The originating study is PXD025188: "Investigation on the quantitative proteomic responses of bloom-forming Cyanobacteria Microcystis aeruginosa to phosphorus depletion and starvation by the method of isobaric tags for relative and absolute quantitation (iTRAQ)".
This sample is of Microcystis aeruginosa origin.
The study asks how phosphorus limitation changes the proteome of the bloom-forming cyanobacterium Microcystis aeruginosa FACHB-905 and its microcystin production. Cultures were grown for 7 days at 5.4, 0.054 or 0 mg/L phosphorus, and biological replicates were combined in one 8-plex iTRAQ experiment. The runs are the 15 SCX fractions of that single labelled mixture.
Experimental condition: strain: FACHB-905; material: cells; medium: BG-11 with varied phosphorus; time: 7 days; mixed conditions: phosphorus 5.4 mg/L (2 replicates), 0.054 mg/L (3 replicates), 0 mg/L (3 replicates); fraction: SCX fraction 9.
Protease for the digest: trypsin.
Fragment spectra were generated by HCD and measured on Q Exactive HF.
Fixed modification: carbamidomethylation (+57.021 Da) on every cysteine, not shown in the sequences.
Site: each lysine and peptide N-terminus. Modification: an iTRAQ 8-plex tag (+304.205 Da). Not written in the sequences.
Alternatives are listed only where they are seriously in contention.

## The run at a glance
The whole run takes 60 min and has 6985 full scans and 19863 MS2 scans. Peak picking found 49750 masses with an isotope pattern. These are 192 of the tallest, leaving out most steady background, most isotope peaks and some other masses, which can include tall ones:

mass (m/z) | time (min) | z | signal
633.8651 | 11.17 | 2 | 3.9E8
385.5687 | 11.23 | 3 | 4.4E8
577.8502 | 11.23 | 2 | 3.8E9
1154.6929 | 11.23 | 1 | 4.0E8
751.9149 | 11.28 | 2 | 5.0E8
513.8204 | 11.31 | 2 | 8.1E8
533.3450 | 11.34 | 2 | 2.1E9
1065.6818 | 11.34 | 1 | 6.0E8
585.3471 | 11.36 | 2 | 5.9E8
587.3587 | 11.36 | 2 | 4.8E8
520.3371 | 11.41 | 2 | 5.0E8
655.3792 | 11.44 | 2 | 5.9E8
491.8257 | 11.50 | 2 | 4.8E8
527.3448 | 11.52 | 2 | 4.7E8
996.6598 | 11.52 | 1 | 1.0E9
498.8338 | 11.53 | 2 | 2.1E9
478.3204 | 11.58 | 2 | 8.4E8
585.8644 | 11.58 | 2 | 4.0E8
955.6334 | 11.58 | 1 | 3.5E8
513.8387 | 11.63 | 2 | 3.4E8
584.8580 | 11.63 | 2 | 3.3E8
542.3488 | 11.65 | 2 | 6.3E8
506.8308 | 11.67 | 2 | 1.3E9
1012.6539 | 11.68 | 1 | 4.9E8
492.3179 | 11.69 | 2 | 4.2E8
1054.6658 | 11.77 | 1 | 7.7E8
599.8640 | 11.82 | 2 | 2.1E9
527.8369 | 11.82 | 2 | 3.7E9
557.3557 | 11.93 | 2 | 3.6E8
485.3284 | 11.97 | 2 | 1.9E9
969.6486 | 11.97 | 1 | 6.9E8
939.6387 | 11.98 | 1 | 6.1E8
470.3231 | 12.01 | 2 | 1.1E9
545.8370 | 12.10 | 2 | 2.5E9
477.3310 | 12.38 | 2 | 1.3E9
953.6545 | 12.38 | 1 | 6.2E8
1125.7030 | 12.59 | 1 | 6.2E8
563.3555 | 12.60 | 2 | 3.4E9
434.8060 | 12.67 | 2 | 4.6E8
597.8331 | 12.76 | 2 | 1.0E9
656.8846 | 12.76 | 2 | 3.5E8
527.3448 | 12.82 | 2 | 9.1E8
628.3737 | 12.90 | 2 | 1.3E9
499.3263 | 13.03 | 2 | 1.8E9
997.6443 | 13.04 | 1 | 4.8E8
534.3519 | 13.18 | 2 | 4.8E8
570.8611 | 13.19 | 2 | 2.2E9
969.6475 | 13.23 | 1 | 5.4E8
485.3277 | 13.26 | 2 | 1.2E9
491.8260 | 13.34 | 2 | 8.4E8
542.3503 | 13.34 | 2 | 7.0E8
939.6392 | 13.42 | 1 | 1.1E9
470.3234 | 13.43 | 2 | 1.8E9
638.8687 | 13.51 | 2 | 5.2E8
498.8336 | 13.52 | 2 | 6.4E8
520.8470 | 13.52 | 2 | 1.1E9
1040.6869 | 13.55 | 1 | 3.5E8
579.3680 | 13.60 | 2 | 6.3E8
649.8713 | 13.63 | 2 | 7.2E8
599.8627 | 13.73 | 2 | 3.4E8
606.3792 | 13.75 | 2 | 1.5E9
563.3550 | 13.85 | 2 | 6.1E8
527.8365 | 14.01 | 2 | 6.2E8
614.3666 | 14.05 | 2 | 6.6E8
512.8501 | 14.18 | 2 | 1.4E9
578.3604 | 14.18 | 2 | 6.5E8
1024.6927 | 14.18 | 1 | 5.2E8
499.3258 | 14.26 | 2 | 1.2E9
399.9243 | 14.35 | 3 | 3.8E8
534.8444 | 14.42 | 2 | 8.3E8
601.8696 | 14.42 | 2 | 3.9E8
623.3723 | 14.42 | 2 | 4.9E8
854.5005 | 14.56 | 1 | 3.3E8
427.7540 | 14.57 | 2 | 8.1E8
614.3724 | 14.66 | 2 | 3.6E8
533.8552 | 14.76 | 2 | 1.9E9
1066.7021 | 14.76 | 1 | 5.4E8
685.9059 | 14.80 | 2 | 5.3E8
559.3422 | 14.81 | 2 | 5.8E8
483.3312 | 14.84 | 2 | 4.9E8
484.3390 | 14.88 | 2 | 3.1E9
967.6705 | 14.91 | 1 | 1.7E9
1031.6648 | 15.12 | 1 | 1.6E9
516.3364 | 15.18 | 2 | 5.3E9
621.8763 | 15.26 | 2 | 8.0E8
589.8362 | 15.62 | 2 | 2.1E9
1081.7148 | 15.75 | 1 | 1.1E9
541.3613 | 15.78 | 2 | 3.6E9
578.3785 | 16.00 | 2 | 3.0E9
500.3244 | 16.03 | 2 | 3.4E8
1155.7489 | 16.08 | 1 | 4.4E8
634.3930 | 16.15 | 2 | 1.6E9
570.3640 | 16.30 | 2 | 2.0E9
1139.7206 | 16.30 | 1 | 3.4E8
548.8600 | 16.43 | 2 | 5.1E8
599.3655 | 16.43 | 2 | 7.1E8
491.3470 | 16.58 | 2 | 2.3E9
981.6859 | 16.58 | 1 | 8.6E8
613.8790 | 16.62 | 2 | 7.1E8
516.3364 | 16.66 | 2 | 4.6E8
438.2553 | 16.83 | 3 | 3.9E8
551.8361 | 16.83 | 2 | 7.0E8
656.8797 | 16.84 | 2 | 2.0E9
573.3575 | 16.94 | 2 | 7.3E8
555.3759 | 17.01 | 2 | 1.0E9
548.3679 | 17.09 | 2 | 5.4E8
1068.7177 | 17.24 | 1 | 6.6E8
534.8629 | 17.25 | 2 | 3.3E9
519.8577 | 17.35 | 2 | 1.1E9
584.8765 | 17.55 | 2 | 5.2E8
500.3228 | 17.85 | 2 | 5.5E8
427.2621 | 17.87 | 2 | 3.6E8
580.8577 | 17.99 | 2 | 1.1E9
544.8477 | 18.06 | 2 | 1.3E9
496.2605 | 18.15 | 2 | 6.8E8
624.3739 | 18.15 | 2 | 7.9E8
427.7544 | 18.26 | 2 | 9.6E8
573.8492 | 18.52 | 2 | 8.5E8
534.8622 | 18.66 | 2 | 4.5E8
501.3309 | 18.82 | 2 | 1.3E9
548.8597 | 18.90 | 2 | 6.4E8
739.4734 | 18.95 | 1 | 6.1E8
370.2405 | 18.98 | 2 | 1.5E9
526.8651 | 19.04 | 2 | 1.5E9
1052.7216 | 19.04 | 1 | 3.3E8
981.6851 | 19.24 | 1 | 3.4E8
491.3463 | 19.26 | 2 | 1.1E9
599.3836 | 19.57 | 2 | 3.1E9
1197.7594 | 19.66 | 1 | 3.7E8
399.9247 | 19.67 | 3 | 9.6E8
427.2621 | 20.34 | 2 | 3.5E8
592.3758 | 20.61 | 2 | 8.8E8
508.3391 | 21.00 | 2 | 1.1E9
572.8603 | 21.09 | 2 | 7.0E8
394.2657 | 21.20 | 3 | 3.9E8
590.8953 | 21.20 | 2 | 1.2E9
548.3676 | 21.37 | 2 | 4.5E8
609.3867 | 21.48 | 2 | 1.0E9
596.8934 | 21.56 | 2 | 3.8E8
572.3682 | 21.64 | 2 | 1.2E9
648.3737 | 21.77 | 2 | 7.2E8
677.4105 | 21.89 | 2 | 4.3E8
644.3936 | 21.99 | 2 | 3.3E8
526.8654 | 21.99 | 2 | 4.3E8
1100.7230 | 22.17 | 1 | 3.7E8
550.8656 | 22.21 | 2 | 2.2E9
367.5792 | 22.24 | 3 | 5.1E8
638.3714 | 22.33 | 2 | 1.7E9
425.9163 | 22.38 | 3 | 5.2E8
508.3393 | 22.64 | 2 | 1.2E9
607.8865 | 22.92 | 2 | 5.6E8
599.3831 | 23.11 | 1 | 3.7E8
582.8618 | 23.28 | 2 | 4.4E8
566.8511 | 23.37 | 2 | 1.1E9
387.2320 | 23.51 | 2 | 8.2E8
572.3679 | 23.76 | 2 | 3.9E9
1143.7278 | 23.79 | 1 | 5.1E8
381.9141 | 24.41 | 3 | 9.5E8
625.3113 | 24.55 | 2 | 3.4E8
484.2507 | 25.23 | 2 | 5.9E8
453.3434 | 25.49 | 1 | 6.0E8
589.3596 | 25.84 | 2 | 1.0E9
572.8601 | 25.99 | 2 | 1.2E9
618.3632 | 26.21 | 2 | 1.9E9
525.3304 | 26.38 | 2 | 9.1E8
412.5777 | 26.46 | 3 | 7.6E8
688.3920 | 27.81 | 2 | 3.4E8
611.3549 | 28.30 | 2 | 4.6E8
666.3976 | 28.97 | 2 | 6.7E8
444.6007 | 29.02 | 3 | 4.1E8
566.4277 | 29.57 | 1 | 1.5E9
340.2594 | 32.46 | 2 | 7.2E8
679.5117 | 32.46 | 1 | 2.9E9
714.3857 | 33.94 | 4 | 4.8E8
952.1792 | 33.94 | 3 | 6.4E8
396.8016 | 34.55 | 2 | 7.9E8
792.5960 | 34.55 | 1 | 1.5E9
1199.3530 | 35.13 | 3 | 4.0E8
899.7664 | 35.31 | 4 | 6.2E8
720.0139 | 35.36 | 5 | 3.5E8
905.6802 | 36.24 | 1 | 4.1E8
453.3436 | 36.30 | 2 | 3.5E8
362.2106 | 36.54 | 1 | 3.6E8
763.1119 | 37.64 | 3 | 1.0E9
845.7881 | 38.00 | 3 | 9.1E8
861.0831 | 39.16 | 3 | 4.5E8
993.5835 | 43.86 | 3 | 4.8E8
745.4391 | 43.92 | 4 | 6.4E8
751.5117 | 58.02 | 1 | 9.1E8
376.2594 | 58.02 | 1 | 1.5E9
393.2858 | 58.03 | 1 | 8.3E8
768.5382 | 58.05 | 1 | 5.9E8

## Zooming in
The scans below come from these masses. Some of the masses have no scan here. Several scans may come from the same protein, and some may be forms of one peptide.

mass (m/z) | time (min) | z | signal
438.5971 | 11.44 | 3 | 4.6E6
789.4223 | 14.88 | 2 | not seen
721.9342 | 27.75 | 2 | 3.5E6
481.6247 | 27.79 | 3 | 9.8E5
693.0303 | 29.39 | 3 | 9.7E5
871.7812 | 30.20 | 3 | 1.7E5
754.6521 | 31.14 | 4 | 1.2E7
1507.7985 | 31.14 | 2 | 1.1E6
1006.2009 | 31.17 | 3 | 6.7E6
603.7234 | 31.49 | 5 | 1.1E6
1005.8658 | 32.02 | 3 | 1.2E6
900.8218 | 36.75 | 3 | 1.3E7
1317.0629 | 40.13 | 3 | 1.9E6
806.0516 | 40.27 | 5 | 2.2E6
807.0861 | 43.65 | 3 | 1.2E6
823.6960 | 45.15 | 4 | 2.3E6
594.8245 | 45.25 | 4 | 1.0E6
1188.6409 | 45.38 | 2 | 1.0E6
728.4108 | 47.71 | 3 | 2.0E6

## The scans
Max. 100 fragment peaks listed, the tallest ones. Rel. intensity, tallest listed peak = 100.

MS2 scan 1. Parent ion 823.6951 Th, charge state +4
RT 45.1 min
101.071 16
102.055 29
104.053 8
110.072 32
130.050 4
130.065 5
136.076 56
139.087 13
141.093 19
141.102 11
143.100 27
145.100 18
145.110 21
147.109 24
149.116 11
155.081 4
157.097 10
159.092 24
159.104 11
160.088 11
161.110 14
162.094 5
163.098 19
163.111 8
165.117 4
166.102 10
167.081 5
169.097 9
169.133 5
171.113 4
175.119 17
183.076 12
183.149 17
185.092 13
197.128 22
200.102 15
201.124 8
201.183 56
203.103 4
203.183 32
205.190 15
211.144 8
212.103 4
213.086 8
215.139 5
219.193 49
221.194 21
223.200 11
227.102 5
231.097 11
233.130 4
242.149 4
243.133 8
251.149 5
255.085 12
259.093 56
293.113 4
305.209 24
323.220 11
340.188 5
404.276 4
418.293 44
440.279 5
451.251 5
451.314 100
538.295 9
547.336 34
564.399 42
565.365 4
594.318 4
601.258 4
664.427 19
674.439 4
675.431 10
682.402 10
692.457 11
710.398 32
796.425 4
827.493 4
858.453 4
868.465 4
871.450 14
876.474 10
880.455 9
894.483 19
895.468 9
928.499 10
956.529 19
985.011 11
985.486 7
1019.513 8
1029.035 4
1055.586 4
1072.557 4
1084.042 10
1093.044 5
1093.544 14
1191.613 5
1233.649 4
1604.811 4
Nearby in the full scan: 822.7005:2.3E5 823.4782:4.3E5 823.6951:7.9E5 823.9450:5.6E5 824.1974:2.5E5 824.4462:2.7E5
Best hit: LEYPSPIEIEEHINSELTEAQLK as its M+1 isotope
Reliability: 95%
From: AAA+ ATPase domain-containing protein (MAE_47850, B0JVL4)
Identified fragments:
- y1, 451.31
- immonium Y, 136.08
- b1, 418.29
- y2, 564.40
- b2, 547.34
- immonium H, 110.07
- b3, 710.40
- immonium E, 102.06
- intact tag, 305.21
- b5, 894.48
- immonium Q, 101.07
- b12^2, 871.45
- b16^2 M+1, 1093.54
- y3, 692.46
- b14^2, 985.01
- a3, 682.40
- b5-H2O, 876.47
- y3-NH3, 675.43
- b16-H2O^2, 1084.04
- b15-H2O^2, 1019.51
- b16^2, 1093.04
- b11, 1604.81
- b8, 1233.65

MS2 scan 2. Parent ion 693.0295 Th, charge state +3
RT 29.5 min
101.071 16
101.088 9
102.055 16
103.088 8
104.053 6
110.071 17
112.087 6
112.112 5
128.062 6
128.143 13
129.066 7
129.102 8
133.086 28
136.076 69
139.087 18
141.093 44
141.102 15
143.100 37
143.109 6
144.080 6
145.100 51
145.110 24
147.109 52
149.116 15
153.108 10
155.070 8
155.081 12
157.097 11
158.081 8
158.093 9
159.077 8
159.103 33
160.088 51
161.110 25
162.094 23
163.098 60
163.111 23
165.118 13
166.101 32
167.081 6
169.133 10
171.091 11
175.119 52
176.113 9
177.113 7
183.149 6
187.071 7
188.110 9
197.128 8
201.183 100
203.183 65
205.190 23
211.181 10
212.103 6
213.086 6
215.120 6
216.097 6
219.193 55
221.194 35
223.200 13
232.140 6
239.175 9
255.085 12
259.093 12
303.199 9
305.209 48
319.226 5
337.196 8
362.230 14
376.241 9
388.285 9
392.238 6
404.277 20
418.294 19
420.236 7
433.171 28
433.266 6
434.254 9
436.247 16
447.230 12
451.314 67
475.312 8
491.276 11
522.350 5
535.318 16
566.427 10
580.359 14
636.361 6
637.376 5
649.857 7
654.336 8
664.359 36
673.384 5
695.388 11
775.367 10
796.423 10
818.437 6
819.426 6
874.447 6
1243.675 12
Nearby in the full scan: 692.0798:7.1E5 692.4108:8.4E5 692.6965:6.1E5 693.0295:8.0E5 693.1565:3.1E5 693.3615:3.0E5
Best hit: MVEPGYDALTDEK as its M+1 isotope
Reliability: 90%
From: Isocitrate dehydrogenase [NADP] (icd, B0JL76)
Identified fragments:
- immonium Y, 136.08
- y1, 451.31
- intact tag, 305.21
- b3, 664.36
- immonium E, 102.06
- b1, 436.25
- b2, 535.32
- y2, 580.36
- y3, 695.39
- y4, 796.42
- a3, 636.36
- b5, 818.44
- immonium M, 104.05

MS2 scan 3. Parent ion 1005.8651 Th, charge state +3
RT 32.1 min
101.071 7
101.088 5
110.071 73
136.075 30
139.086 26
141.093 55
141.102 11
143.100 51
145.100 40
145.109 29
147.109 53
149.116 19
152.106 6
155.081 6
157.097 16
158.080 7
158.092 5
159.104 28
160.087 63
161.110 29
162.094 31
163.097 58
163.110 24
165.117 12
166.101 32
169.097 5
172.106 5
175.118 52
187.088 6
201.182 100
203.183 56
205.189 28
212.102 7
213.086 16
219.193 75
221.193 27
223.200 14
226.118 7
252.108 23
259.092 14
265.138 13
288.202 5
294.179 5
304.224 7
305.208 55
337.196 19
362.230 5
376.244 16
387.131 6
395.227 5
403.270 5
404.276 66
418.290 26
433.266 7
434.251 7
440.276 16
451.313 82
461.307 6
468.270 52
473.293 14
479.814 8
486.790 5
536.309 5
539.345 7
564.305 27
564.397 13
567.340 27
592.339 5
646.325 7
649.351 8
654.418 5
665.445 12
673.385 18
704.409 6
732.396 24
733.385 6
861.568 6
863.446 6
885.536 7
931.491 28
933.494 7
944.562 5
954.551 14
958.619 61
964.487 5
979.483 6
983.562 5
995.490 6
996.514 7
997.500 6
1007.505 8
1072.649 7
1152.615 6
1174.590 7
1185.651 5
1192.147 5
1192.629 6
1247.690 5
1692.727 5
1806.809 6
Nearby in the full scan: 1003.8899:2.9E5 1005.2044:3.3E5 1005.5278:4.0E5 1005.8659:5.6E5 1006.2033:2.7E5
Best hit: VCPAPCEGSCVLGIHNPPVTIK as its M+2 isotope
Reliability: 85%
Other contenders: VCPAPCEGSCVLGIHN(+0.98)PPVTIK as its M+1 isotope, 5%
Deamidation and a 13C precursor both add about 1 Da.
From: NADH-dependent glutamate synthase small subunit (gltD, B0JUC4)
Identified fragments (first sequence):
- y1, 451.31
- immonium H, 110.07
- b1, 404.28
- y6, 958.62
- intact tag, 305.21
- b2, 564.31
- b4, 732.40
- y2, 564.40
- y3, 665.45
- y6^2, 479.81
- y7, 1072.65
- y5, 861.57
- a2, 536.31

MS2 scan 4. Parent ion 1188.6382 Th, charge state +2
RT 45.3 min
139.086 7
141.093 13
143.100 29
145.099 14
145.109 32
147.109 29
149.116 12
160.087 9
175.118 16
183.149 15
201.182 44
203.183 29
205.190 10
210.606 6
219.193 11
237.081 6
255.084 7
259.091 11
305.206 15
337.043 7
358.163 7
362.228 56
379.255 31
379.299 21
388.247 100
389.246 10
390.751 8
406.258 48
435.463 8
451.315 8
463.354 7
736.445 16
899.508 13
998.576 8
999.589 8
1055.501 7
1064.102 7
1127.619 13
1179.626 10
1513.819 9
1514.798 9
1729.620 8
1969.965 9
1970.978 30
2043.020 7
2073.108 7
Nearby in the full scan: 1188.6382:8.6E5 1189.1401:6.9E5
Best hit: TPIMDSLWEVYPHTLIR as its M+1 isotope
Reliability: 90%
From: 2,3-bisphosphoglycerate-independent phosphoglycerate mutase (gpmI, B0JLN5)
Identified fragments:
- b1, 406.26
- y1, 175.12
- y6, 736.45
- y7, 899.51
- y9, 1127.62
- precursor-NH3^2, 1179.63
- y12, 1513.82
- y8, 998.58

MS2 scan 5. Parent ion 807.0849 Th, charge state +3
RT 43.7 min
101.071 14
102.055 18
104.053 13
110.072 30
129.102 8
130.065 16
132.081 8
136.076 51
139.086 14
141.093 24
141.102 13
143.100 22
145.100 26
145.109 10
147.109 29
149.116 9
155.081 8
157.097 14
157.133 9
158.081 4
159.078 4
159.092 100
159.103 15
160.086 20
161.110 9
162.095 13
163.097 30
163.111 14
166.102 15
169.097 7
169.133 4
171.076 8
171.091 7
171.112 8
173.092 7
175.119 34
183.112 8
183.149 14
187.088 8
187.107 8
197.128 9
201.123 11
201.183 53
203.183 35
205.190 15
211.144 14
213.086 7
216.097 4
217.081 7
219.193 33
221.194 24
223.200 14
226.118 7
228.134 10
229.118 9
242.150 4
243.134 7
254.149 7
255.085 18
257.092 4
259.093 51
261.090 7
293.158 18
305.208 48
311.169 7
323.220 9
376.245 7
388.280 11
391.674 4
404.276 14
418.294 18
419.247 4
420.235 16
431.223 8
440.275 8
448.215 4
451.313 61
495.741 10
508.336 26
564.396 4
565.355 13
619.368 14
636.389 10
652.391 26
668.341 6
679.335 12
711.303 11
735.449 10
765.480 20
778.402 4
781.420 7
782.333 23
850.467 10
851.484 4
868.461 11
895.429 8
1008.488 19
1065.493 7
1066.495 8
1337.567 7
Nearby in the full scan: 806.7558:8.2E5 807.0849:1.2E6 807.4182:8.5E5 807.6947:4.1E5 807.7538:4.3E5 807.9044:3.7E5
Best hit: DVCVTEMESWILSNK
Reliability: 99%
From: Isocitrate dehydrogenase [NADP] (icd, B0JL76)
Identified fragments:
- immonium W, 159.09
- y1, 451.31
- intact tag, 305.21
- y3, 652.39
- y4, 765.48
- b6, 1008.49
- immonium E, 102.06
- b1, 420.24
- immonium M, 104.05
- y2, 565.36
- b3, 679.34
- b9-H2O, 1337.57
- b4, 778.40

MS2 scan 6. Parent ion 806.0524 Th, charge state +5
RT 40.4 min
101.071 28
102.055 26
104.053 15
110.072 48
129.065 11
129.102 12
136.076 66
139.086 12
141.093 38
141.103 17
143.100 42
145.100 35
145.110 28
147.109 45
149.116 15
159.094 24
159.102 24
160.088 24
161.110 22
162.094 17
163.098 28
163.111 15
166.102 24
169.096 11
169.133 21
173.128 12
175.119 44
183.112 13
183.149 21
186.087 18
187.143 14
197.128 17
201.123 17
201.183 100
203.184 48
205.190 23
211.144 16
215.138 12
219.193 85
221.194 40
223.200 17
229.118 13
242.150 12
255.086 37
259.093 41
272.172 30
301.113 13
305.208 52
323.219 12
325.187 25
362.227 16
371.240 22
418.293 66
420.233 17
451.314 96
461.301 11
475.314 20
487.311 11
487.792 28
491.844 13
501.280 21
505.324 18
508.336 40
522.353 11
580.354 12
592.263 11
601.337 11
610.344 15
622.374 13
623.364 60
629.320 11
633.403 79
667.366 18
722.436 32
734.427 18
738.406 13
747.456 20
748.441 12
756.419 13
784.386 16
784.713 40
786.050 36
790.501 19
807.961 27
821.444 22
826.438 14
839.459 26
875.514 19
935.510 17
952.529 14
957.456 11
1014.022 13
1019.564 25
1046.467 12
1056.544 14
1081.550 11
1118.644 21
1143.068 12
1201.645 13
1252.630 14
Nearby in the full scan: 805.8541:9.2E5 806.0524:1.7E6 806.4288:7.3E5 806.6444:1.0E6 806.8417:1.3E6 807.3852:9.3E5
Best hit: TNFATIEGNPVQIIKPESNWQLTLVN(+0.98)GK as its M+1 isotope
Reliability: 45%
Other contenders: TNFATIEGNPVQ(+0.98)IIKPESNWQLTLVN(+0.98)GK, 25%; TNFATIEGNPVQIIKPESN(+0.98)WQLTLVN(+0.98)GK, 10%; TNFATIEGN(+0.98)PVQIIKPESNWQLTLVN(+0.98)GK, 5%
From: McnC protein (mcnC, B0JJW9), if the peptide is right
Identified fragments (first sequence):
- y1, 451.31
- y3, 623.36
- intact tag, 305.21
- y2, 508.34
- y4, 722.44
- immonium Q, 101.07
- b5, 839.46
- immonium E, 102.06
- immonium W, 159.09
- b5-H2O, 821.44
- b3, 667.37
- b6-NH3, 935.51
- b9, 1252.63
- b6, 952.53
- b4, 738.41
- y8-H2O^2, 580.35

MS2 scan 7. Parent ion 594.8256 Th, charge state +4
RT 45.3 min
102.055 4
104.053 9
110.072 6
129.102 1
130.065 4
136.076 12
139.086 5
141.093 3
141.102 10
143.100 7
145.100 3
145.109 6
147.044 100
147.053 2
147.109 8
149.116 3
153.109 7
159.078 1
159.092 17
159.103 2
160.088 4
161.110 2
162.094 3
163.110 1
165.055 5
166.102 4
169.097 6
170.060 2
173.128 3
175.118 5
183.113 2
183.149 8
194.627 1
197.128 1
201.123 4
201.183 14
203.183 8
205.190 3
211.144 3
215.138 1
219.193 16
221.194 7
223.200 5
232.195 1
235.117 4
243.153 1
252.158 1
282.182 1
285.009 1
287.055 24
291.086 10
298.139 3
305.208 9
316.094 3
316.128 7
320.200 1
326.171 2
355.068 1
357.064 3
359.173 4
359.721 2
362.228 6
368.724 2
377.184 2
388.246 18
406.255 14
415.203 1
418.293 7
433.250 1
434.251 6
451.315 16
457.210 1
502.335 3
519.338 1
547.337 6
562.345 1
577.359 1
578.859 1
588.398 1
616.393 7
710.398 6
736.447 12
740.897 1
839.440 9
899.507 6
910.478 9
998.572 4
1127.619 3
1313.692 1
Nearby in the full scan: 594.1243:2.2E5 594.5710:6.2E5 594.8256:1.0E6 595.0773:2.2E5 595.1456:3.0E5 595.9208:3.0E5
Best hit: TPIMDSLWEVYPHTLIR as its M+1 isotope
Reliability: 99%
From: 2,3-bisphosphoglycerate-independent phosphoglycerate mutase (gpmI, B0JLN5)
Identified fragments:
- immonium W, 159.09
- b1, 406.26
- immonium Y, 136.08
- y6, 736.45
- immonium M, 104.05
- b3, 616.39
- y7, 899.51
- immonium H, 110.07
- y1, 175.12
- immonium E, 102.06
- y8, 998.57
- y4, 502.34
- y9, 1127.62
- y6-H2O^2, 359.72
- y6^2, 368.72
- y10, 1313.69
- a3, 588.40
- y5^2, 320.20

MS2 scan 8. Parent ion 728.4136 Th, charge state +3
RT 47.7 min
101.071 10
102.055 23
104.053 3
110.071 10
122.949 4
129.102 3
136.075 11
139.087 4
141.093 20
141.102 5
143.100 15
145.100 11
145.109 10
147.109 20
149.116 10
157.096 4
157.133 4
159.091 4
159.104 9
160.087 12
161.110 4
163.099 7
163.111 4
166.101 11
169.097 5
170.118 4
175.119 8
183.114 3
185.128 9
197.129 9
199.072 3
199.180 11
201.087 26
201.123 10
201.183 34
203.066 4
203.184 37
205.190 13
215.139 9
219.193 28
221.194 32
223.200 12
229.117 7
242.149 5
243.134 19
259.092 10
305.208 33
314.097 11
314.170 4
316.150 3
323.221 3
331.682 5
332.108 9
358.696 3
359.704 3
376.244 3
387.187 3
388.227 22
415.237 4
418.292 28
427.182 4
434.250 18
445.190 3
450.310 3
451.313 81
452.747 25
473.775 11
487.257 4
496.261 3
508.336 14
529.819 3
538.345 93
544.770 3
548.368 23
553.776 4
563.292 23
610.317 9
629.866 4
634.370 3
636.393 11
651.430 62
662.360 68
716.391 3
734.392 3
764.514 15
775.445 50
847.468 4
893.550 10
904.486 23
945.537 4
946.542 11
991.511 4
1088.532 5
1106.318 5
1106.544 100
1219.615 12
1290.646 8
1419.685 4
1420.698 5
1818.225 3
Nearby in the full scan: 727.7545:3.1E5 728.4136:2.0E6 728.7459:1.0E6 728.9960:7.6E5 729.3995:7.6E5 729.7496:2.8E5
Best hit: EEVLESDIAEIISK
Reliability: 99%
From: Chaperone protein ClpB (clpB1, B0JKF2)
Identified fragments:
- b7, 1106.54
- y2, 538.35
- y1, 451.31
- b3, 662.36
- y3, 651.43
- b4, 775.45
- intact tag, 305.21
- AE internal, 201.09
- b2, 563.29
- immonium E, 102.06
- b5, 904.49
- LE internal, 243.13
- b1, 434.25
- y4, 764.51
- b8, 1219.62
- ESD-H2O internal, 314.10
- IS internal, 201.12
- y5, 893.55
- IA internal, 185.13
- ESD internal, 332.11
- LE-CO internal, 215.14
- b9, 1290.65
- EV internal, 229.12
- b7-H2O, 1088.53
- b10 M+1, 1420.70
- IA-CO internal, 157.13
- b10, 1419.69
- IAE internal, 314.17
- b6, 991.51
- SD internal, 203.07
- SDIA internal, 387.19
- LESD internal, 445.19
- a3, 634.37

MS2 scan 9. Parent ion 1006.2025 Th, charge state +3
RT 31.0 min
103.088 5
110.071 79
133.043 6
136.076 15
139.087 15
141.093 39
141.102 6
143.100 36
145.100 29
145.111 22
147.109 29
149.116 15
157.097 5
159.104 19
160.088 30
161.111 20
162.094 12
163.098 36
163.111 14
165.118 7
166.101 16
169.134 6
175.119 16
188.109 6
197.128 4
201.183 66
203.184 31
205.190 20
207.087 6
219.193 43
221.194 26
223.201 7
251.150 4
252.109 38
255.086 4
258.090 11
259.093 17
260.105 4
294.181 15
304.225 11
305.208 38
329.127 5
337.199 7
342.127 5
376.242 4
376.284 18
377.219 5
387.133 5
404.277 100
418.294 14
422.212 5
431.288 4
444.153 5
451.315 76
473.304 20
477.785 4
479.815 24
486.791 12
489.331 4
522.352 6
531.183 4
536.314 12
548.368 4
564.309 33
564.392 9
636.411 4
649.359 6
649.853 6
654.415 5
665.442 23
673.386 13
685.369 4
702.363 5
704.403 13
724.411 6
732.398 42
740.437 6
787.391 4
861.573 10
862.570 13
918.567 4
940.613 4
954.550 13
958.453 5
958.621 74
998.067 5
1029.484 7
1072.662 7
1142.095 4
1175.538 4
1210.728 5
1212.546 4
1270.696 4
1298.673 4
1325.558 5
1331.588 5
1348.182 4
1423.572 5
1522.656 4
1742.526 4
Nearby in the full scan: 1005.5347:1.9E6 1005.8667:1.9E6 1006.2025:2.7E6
Best hit: VCPAPCEGSCVLGIHNPPVTIK as its M+3 isotope
Reliability: 90%
From: NADH-dependent glutamate synthase small subunit (gltD, B0JUC4)
Identified fragments:
- b1, 404.28
- immonium H, 110.07
- y1, 451.32
- y6, 958.62
- b4, 732.40
- intact tag, 305.21
- b2, 564.31
- y6^2, 479.82
- y3, 665.44
- a1, 376.28
- PPV internal, 294.18
- y5 M+1, 862.57
- a4, 704.40
- a2, 536.31
- y5, 861.57
- y2, 564.39
- y7, 1072.66
- immonium C(cam), 133.04
- PCE internal, 387.13
- CPA internal, 329.13
- GIHN internal, 422.21
- PCEG internal, 444.15
- y5^2, 431.29
- PCEGS internal, 531.18
- b8, 1175.54
- y6-H2O, 940.61

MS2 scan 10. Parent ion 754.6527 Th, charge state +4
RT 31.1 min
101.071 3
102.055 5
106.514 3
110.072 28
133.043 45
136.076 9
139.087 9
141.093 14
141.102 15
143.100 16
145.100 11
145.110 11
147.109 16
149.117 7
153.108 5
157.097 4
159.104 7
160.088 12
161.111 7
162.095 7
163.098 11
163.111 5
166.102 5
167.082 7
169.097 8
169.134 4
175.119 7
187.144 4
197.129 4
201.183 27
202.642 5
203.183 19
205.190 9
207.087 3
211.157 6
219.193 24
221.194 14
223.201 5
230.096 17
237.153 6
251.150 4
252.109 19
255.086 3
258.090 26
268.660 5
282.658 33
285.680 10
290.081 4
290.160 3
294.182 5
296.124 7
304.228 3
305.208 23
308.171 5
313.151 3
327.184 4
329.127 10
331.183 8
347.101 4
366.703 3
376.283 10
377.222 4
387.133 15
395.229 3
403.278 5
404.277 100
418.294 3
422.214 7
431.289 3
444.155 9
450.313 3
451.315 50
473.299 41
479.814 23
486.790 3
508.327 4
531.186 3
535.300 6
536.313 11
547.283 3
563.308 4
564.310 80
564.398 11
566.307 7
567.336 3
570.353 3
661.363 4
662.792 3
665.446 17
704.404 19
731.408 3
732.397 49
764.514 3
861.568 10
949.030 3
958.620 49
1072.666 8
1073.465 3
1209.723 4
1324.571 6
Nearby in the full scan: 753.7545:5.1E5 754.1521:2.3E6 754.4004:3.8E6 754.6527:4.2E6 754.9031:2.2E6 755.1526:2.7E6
Best hit: VCPAPCEGSCVLGIHNPPVTIK as its M+2 isotope
Reliability: 99%
From: NADH-dependent glutamate synthase small subunit (gltD, B0JUC4)
Identified fragments:
- b1, 404.28
- b2, 564.31
- y1, 451.32
- b4, 732.40
- y6, 958.62
- immonium C(cam), 133.04
- immonium H, 110.07
- y6^2, 479.81
- a4, 704.40
- y3, 665.45
- PCE internal, 387.13
- y2, 564.40
- a2, 536.31
- y5, 861.57
- a1, 376.28
- CPA internal, 329.13
- PCEG internal, 444.16
- y7, 1072.67
- GIHN internal, 422.21
- PPV internal, 294.18
- GIH internal, 308.17
- immonium E, 102.06
- y8, 1209.72
- CEG internal, 347.10
- b3, 661.36
- PPVT internal, 395.23
- y5^2, 431.29
- PCEGS internal, 531.19
- y4, 764.51

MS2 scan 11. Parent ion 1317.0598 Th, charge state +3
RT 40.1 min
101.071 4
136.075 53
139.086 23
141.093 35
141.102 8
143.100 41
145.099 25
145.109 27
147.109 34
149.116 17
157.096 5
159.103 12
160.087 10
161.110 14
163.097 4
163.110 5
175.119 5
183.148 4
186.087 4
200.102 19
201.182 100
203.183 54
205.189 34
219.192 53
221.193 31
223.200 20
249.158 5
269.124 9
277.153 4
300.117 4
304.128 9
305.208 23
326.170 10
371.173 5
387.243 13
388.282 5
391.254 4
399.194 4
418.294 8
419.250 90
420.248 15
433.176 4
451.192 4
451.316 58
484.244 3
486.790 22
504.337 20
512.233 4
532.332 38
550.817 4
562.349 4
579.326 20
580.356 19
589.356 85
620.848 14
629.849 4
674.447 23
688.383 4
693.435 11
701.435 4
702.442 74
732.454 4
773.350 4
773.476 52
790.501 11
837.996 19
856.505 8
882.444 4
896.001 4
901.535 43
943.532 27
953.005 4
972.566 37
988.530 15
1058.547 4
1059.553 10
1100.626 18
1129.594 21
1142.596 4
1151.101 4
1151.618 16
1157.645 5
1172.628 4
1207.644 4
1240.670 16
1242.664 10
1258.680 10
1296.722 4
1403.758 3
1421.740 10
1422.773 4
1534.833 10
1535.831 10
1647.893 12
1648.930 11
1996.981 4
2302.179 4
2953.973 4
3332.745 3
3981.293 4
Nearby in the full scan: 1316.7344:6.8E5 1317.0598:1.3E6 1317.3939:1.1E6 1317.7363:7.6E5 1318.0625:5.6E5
Best hit: NLGIAQAQGTYILPLDADDKIADSYLEK as its M+1 isotope
Reliability: 90%
From: Glycosyl transferase (MAE_55250, B0JGT1)
Identified fragments:
- b1, 419.25
- b3, 589.36
- b4, 702.44
- y1, 451.32
- immonium Y, 136.08
- b5, 773.48
- b6, 901.54
- b2, 532.33
- b7, 972.57
- y5, 943.53
- a4, 674.45
- intact tag, 305.21
- y7, 1129.59
- a2, 504.34
- y9^2, 838.00
- AQ internal, 200.10
- y2, 580.36
- b8, 1100.63
- b10-H2O, 1240.67
- y12^2, 988.53
- y4-NH3^2, 420.25
- b13, 1647.89
- y3, 693.44
- b12 M+1, 1535.83
- b11, 1421.74
- y6 M+1, 1059.55
- b10, 1258.68
- y8, 1242.66
- b12, 1534.83
- PLD internal, 326.17
- y4, 856.51
- YI-CO internal, 249.16
- b9, 1157.65
- y2-H2O, 562.35
- immonium Q, 101.07
- y15^2, 1151.10
- a1, 391.25
- YI internal, 277.15
- AQAQ internal, 399.19
- y6, 1058.55
- y11^2, 953.01
- DKIA internal, 732.45
- y16^2, 1207.64
- PLDAD internal, 512.23
- QG internal, 186.09
- y15-NH3^2, 1142.60
- b11-H2O, 1403.76

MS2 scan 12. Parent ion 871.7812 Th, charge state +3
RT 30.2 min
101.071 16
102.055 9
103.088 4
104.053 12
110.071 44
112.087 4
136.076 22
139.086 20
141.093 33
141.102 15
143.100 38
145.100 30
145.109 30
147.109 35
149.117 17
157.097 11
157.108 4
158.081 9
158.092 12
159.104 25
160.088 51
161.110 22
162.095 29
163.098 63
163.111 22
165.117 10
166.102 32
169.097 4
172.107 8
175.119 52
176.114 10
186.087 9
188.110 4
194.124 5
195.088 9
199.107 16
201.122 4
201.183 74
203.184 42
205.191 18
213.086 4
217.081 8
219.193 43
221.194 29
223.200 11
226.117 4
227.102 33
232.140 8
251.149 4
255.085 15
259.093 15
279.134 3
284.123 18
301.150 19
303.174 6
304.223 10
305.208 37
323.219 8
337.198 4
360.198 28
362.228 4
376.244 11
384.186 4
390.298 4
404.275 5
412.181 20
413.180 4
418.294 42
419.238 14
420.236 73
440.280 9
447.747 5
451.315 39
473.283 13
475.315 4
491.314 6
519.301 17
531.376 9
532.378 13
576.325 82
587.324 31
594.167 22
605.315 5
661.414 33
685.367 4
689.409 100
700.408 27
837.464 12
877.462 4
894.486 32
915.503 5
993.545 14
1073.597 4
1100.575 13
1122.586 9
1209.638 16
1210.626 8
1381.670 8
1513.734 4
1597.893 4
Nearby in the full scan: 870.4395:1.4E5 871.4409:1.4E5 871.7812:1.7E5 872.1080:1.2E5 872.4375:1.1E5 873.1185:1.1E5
Best hit: DVGLPEGQMGN(+0.98)SEVGHLNIGAGR as its M+1 isotope
Reliability: 50%
Other contenders: DVGLPEGQMGNSEVGHLNIGAGR as its M+2 isotope, 35%
Deamidation and a 13C precursor both add about 1 Da.
From: 2,3-bisphosphoglycerate-independent phosphoglycerate mutase (gpmI, B0JLN5)
Identified fragments (first sequence):
- b4, 689.41
- b3, 576.33
- b1, 420.24
- y1, 175.12
- immonium H, 110.07
- intact tag, 305.21
- a4, 661.41
- y9, 894.49
- y6, 587.32
- y4, 360.20
- y7, 700.41
- PEGQ internal, 412.18
- PEG internal, 284.12
- b2, 519.30
- y12, 1209.64
- immonium Q, 101.07
- y10, 993.55
- y8^2, 419.24
- y5, 473.28
- b8, 1100.58
- y8, 837.46
- immonium M, 104.05
- y1-NH3, 158.09
- GAG internal, 186.09
- immonium E, 102.06
- y11, 1122.59
- y2, 232.14
- y14, 1381.67
- y3, 303.17
- a2, 491.31
- y9^2, 447.75
- b6, 915.50
- y12^2, 605.32
- immonium R-NH3, 112.09
- y9-NH3, 877.46
- y1-H2O, 157.11

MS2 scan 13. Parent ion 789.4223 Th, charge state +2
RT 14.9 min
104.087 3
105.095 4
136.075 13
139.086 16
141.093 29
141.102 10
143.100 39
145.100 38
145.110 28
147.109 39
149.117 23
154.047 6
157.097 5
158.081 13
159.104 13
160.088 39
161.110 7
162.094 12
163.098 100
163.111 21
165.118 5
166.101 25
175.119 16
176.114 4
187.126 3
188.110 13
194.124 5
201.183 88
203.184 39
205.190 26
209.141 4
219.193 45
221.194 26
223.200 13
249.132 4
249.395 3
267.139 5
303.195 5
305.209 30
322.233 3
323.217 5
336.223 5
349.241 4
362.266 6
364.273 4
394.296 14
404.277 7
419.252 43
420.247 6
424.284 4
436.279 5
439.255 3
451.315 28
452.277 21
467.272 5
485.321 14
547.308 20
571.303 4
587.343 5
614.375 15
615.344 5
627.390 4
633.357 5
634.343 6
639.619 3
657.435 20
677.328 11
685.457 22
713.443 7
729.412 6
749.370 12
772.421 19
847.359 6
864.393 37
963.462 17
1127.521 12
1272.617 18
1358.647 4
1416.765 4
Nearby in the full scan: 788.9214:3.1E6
Best hit: NQSDDVYK as its M+1 isotope
Reliability: 99%
From: AAA+ ATPase domain-containing protein (MAE_47850, B0JVL4)
Identified fragments:
- b1, 419.25
- b5, 864.39
- intact tag, 305.21
- y1, 451.32
- b2, 547.31
- b6, 963.46
- y2, 614.38
- immonium Y, 136.08
- b4, 749.37
- y3, 713.44
- b5-NH3, 847.36
- b3, 634.34

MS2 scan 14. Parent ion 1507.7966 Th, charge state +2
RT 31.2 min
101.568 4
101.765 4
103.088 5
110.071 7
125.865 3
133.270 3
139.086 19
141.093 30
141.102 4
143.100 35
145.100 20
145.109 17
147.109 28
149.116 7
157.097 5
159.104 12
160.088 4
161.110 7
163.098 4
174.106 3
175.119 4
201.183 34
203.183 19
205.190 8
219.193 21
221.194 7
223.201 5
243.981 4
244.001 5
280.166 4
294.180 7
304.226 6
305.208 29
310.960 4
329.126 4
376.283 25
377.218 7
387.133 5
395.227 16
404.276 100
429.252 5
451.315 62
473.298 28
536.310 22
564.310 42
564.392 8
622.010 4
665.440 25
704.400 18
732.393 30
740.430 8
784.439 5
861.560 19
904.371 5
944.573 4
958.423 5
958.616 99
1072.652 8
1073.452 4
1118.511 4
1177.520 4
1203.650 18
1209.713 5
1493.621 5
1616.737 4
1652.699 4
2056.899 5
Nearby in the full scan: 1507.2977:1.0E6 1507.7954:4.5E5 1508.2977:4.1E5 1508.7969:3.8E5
Best hit: VCPAPCEGSCVLGIHNPPVTIK as its M+1 isotope
Reliability: 99%
From: NADH-dependent glutamate synthase small subunit (gltD, B0JUC4)
Identified fragments:
- b1, 404.28
- y6, 958.62
- y1, 451.32
- b2, 564.31
- b4, 732.39
- intact tag, 305.21
- y3, 665.44
- a1, 376.28
- a2, 536.31
- y5, 861.56
- a4, 704.40
- PPVT internal, 395.23
- y7, 1072.65
- y2, 564.39
- immonium H, 110.07
- PPV internal, 294.18
- y8, 1209.71
- b7, 1118.51
- b12-H2O, 1616.74
- CPA internal, 329.13

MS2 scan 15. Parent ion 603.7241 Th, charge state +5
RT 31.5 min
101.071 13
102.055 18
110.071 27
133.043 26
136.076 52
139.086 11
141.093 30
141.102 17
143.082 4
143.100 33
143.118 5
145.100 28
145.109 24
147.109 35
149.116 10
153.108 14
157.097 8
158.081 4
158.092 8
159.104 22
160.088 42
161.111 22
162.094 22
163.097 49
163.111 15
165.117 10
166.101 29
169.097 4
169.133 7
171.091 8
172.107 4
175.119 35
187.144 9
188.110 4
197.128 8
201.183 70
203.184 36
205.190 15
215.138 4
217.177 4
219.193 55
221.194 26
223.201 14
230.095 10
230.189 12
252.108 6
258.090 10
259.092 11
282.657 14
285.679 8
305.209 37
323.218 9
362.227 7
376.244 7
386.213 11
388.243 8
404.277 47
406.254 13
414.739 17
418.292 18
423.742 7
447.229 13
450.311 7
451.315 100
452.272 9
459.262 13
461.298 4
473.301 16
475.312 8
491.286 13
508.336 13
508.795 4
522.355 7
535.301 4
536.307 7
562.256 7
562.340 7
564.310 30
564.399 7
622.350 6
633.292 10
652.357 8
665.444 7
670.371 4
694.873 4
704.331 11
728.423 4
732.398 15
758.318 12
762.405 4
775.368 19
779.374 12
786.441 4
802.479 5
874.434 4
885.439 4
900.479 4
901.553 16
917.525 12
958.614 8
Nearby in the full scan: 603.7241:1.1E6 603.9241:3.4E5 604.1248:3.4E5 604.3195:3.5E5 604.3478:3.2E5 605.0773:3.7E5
Best hit: VCPAPCEGSCVLGIHNPPVTIK as its M+1 isotope
Reliability: 75%
From: NADH-dependent glutamate synthase small subunit (gltD, B0JUC4), if the peptide is right
Identified fragments:
- y1, 451.32
- b1, 404.28
- intact tag, 305.21
- b2, 564.31
- immonium H, 110.07
- immonium C(cam), 133.04
- immonium E, 102.06
- b4, 732.40
- y6, 958.61
- a2, 536.31
- y2, 564.40
- y3, 665.44

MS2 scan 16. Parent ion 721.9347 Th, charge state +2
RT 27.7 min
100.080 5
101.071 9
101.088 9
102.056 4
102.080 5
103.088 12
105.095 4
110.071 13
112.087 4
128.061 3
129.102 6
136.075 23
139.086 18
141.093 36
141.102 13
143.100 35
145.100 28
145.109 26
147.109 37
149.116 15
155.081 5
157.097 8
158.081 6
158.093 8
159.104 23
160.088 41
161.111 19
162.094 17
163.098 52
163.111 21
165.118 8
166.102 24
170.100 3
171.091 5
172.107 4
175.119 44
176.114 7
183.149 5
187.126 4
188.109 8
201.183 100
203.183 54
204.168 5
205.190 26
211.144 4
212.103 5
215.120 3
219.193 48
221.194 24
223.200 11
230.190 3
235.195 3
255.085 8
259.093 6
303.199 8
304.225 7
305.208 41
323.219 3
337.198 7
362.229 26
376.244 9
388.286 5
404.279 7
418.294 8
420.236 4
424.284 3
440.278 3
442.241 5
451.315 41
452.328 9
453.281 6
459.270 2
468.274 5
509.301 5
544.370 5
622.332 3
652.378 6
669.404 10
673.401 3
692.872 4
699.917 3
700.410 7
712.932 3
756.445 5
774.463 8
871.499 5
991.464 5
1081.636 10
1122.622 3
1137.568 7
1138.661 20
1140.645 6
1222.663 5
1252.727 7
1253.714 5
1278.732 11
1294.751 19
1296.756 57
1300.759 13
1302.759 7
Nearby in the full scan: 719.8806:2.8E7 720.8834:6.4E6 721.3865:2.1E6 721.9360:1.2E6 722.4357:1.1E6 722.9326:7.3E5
Best hit: GPLTTPIGGGIR
Reliability: 90%
From: Isocitrate dehydrogenase [NADP] (icd, B0JL76)
Identified fragments:
- y1, 175.12
- y7, 669.40
- y11, 1081.64
- y1-NH3, 158.09
- b5, 774.46
- y7-NH3, 652.38
- y5-NH3, 442.24
- a3, 544.37
- y9, 871.50
- immonium R-NH3, 112.09
- precursor-H2O^2, 712.93
- y5, 459.27

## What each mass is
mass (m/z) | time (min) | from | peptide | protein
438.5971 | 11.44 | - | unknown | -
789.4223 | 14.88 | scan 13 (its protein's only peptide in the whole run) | NQSDDVYK as its M+1 isotope | AAA+ ATPase domain-containing protein (B0JVL4) (rests on one peptide)
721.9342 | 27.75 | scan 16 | GPLTTPIGGGIR | icd
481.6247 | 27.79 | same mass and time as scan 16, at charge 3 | GPLTTPIGGGIR | icd
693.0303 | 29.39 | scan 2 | MVEPGYDALTDEK as its M+1 isotope | icd
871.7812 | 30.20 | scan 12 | DVGLPEGQMGN(+0.98)SEVGHLNIGAGR as its M+1 isotope (uncertain) | gpmI
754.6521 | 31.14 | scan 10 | VCPAPCEGSCVLGIHNPPVTIK as its M+2 isotope | gltD
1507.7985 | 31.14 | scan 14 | VCPAPCEGSCVLGIHNPPVTIK as its M+1 isotope | gltD
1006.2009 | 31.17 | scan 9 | VCPAPCEGSCVLGIHNPPVTIK as its M+3 isotope | gltD
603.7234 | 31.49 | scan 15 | VCPAPCEGSCVLGIHNPPVTIK as its M+1 isotope (uncertain) | gltD, if the peptide is right
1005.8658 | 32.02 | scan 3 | VCPAPCEGSCVLGIHNPPVTIK as its M+2 isotope | gltD
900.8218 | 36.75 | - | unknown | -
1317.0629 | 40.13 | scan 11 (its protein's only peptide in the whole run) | NLGIAQAQGTYILPLDADDKIADSYLEK as its M+1 isotope | Glycosyl transferase (B0JGT1) (rests on one peptide)
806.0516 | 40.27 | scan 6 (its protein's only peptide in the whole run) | TNFATIEGNPVQIIKPESNWQLTLVN(+0.98)GK as its M+1 isotope (only a guess) | mcnC, if the peptide is right (rests on one peptide)
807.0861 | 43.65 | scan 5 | DVCVTEMESWILSNK | icd
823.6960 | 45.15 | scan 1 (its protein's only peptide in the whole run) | LEYPSPIEIEEHINSELTEAQLK as its M+1 isotope | AAA+ ATPase domain-containing protein (B0JVL4) (rests on one peptide)
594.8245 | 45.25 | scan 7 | TPIMDSLWEVYPHTLIR as its M+1 isotope | gpmI
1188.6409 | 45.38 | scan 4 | TPIMDSLWEVYPHTLIR as its M+1 isotope | gpmI
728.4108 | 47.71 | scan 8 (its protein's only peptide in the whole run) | EEVLESDIAEIISK | clpB1 (rests on one peptide)

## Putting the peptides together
- Scans 1 and 13: 2 peptides of AAA+ ATPase domain-containing protein (MAE_47850, B0JVL4). These scans cover residues 197-219 and 276-283 of its 476 residues.
- Scans 2, 5 and 16: 3 peptides of Isocitrate dehydrogenase [NADP] (icd, B0JL76). These scans cover residues 104-115, 265-279 and 293-305 of its 478 residues.
- Scans 4, 7 and 12: 2 peptides of 2,3-bisphosphoglycerate-independent phosphoglycerate mutase (gpmI, B0JLN5). These scans cover residues 33-49 and 54-76 of its 532 residues.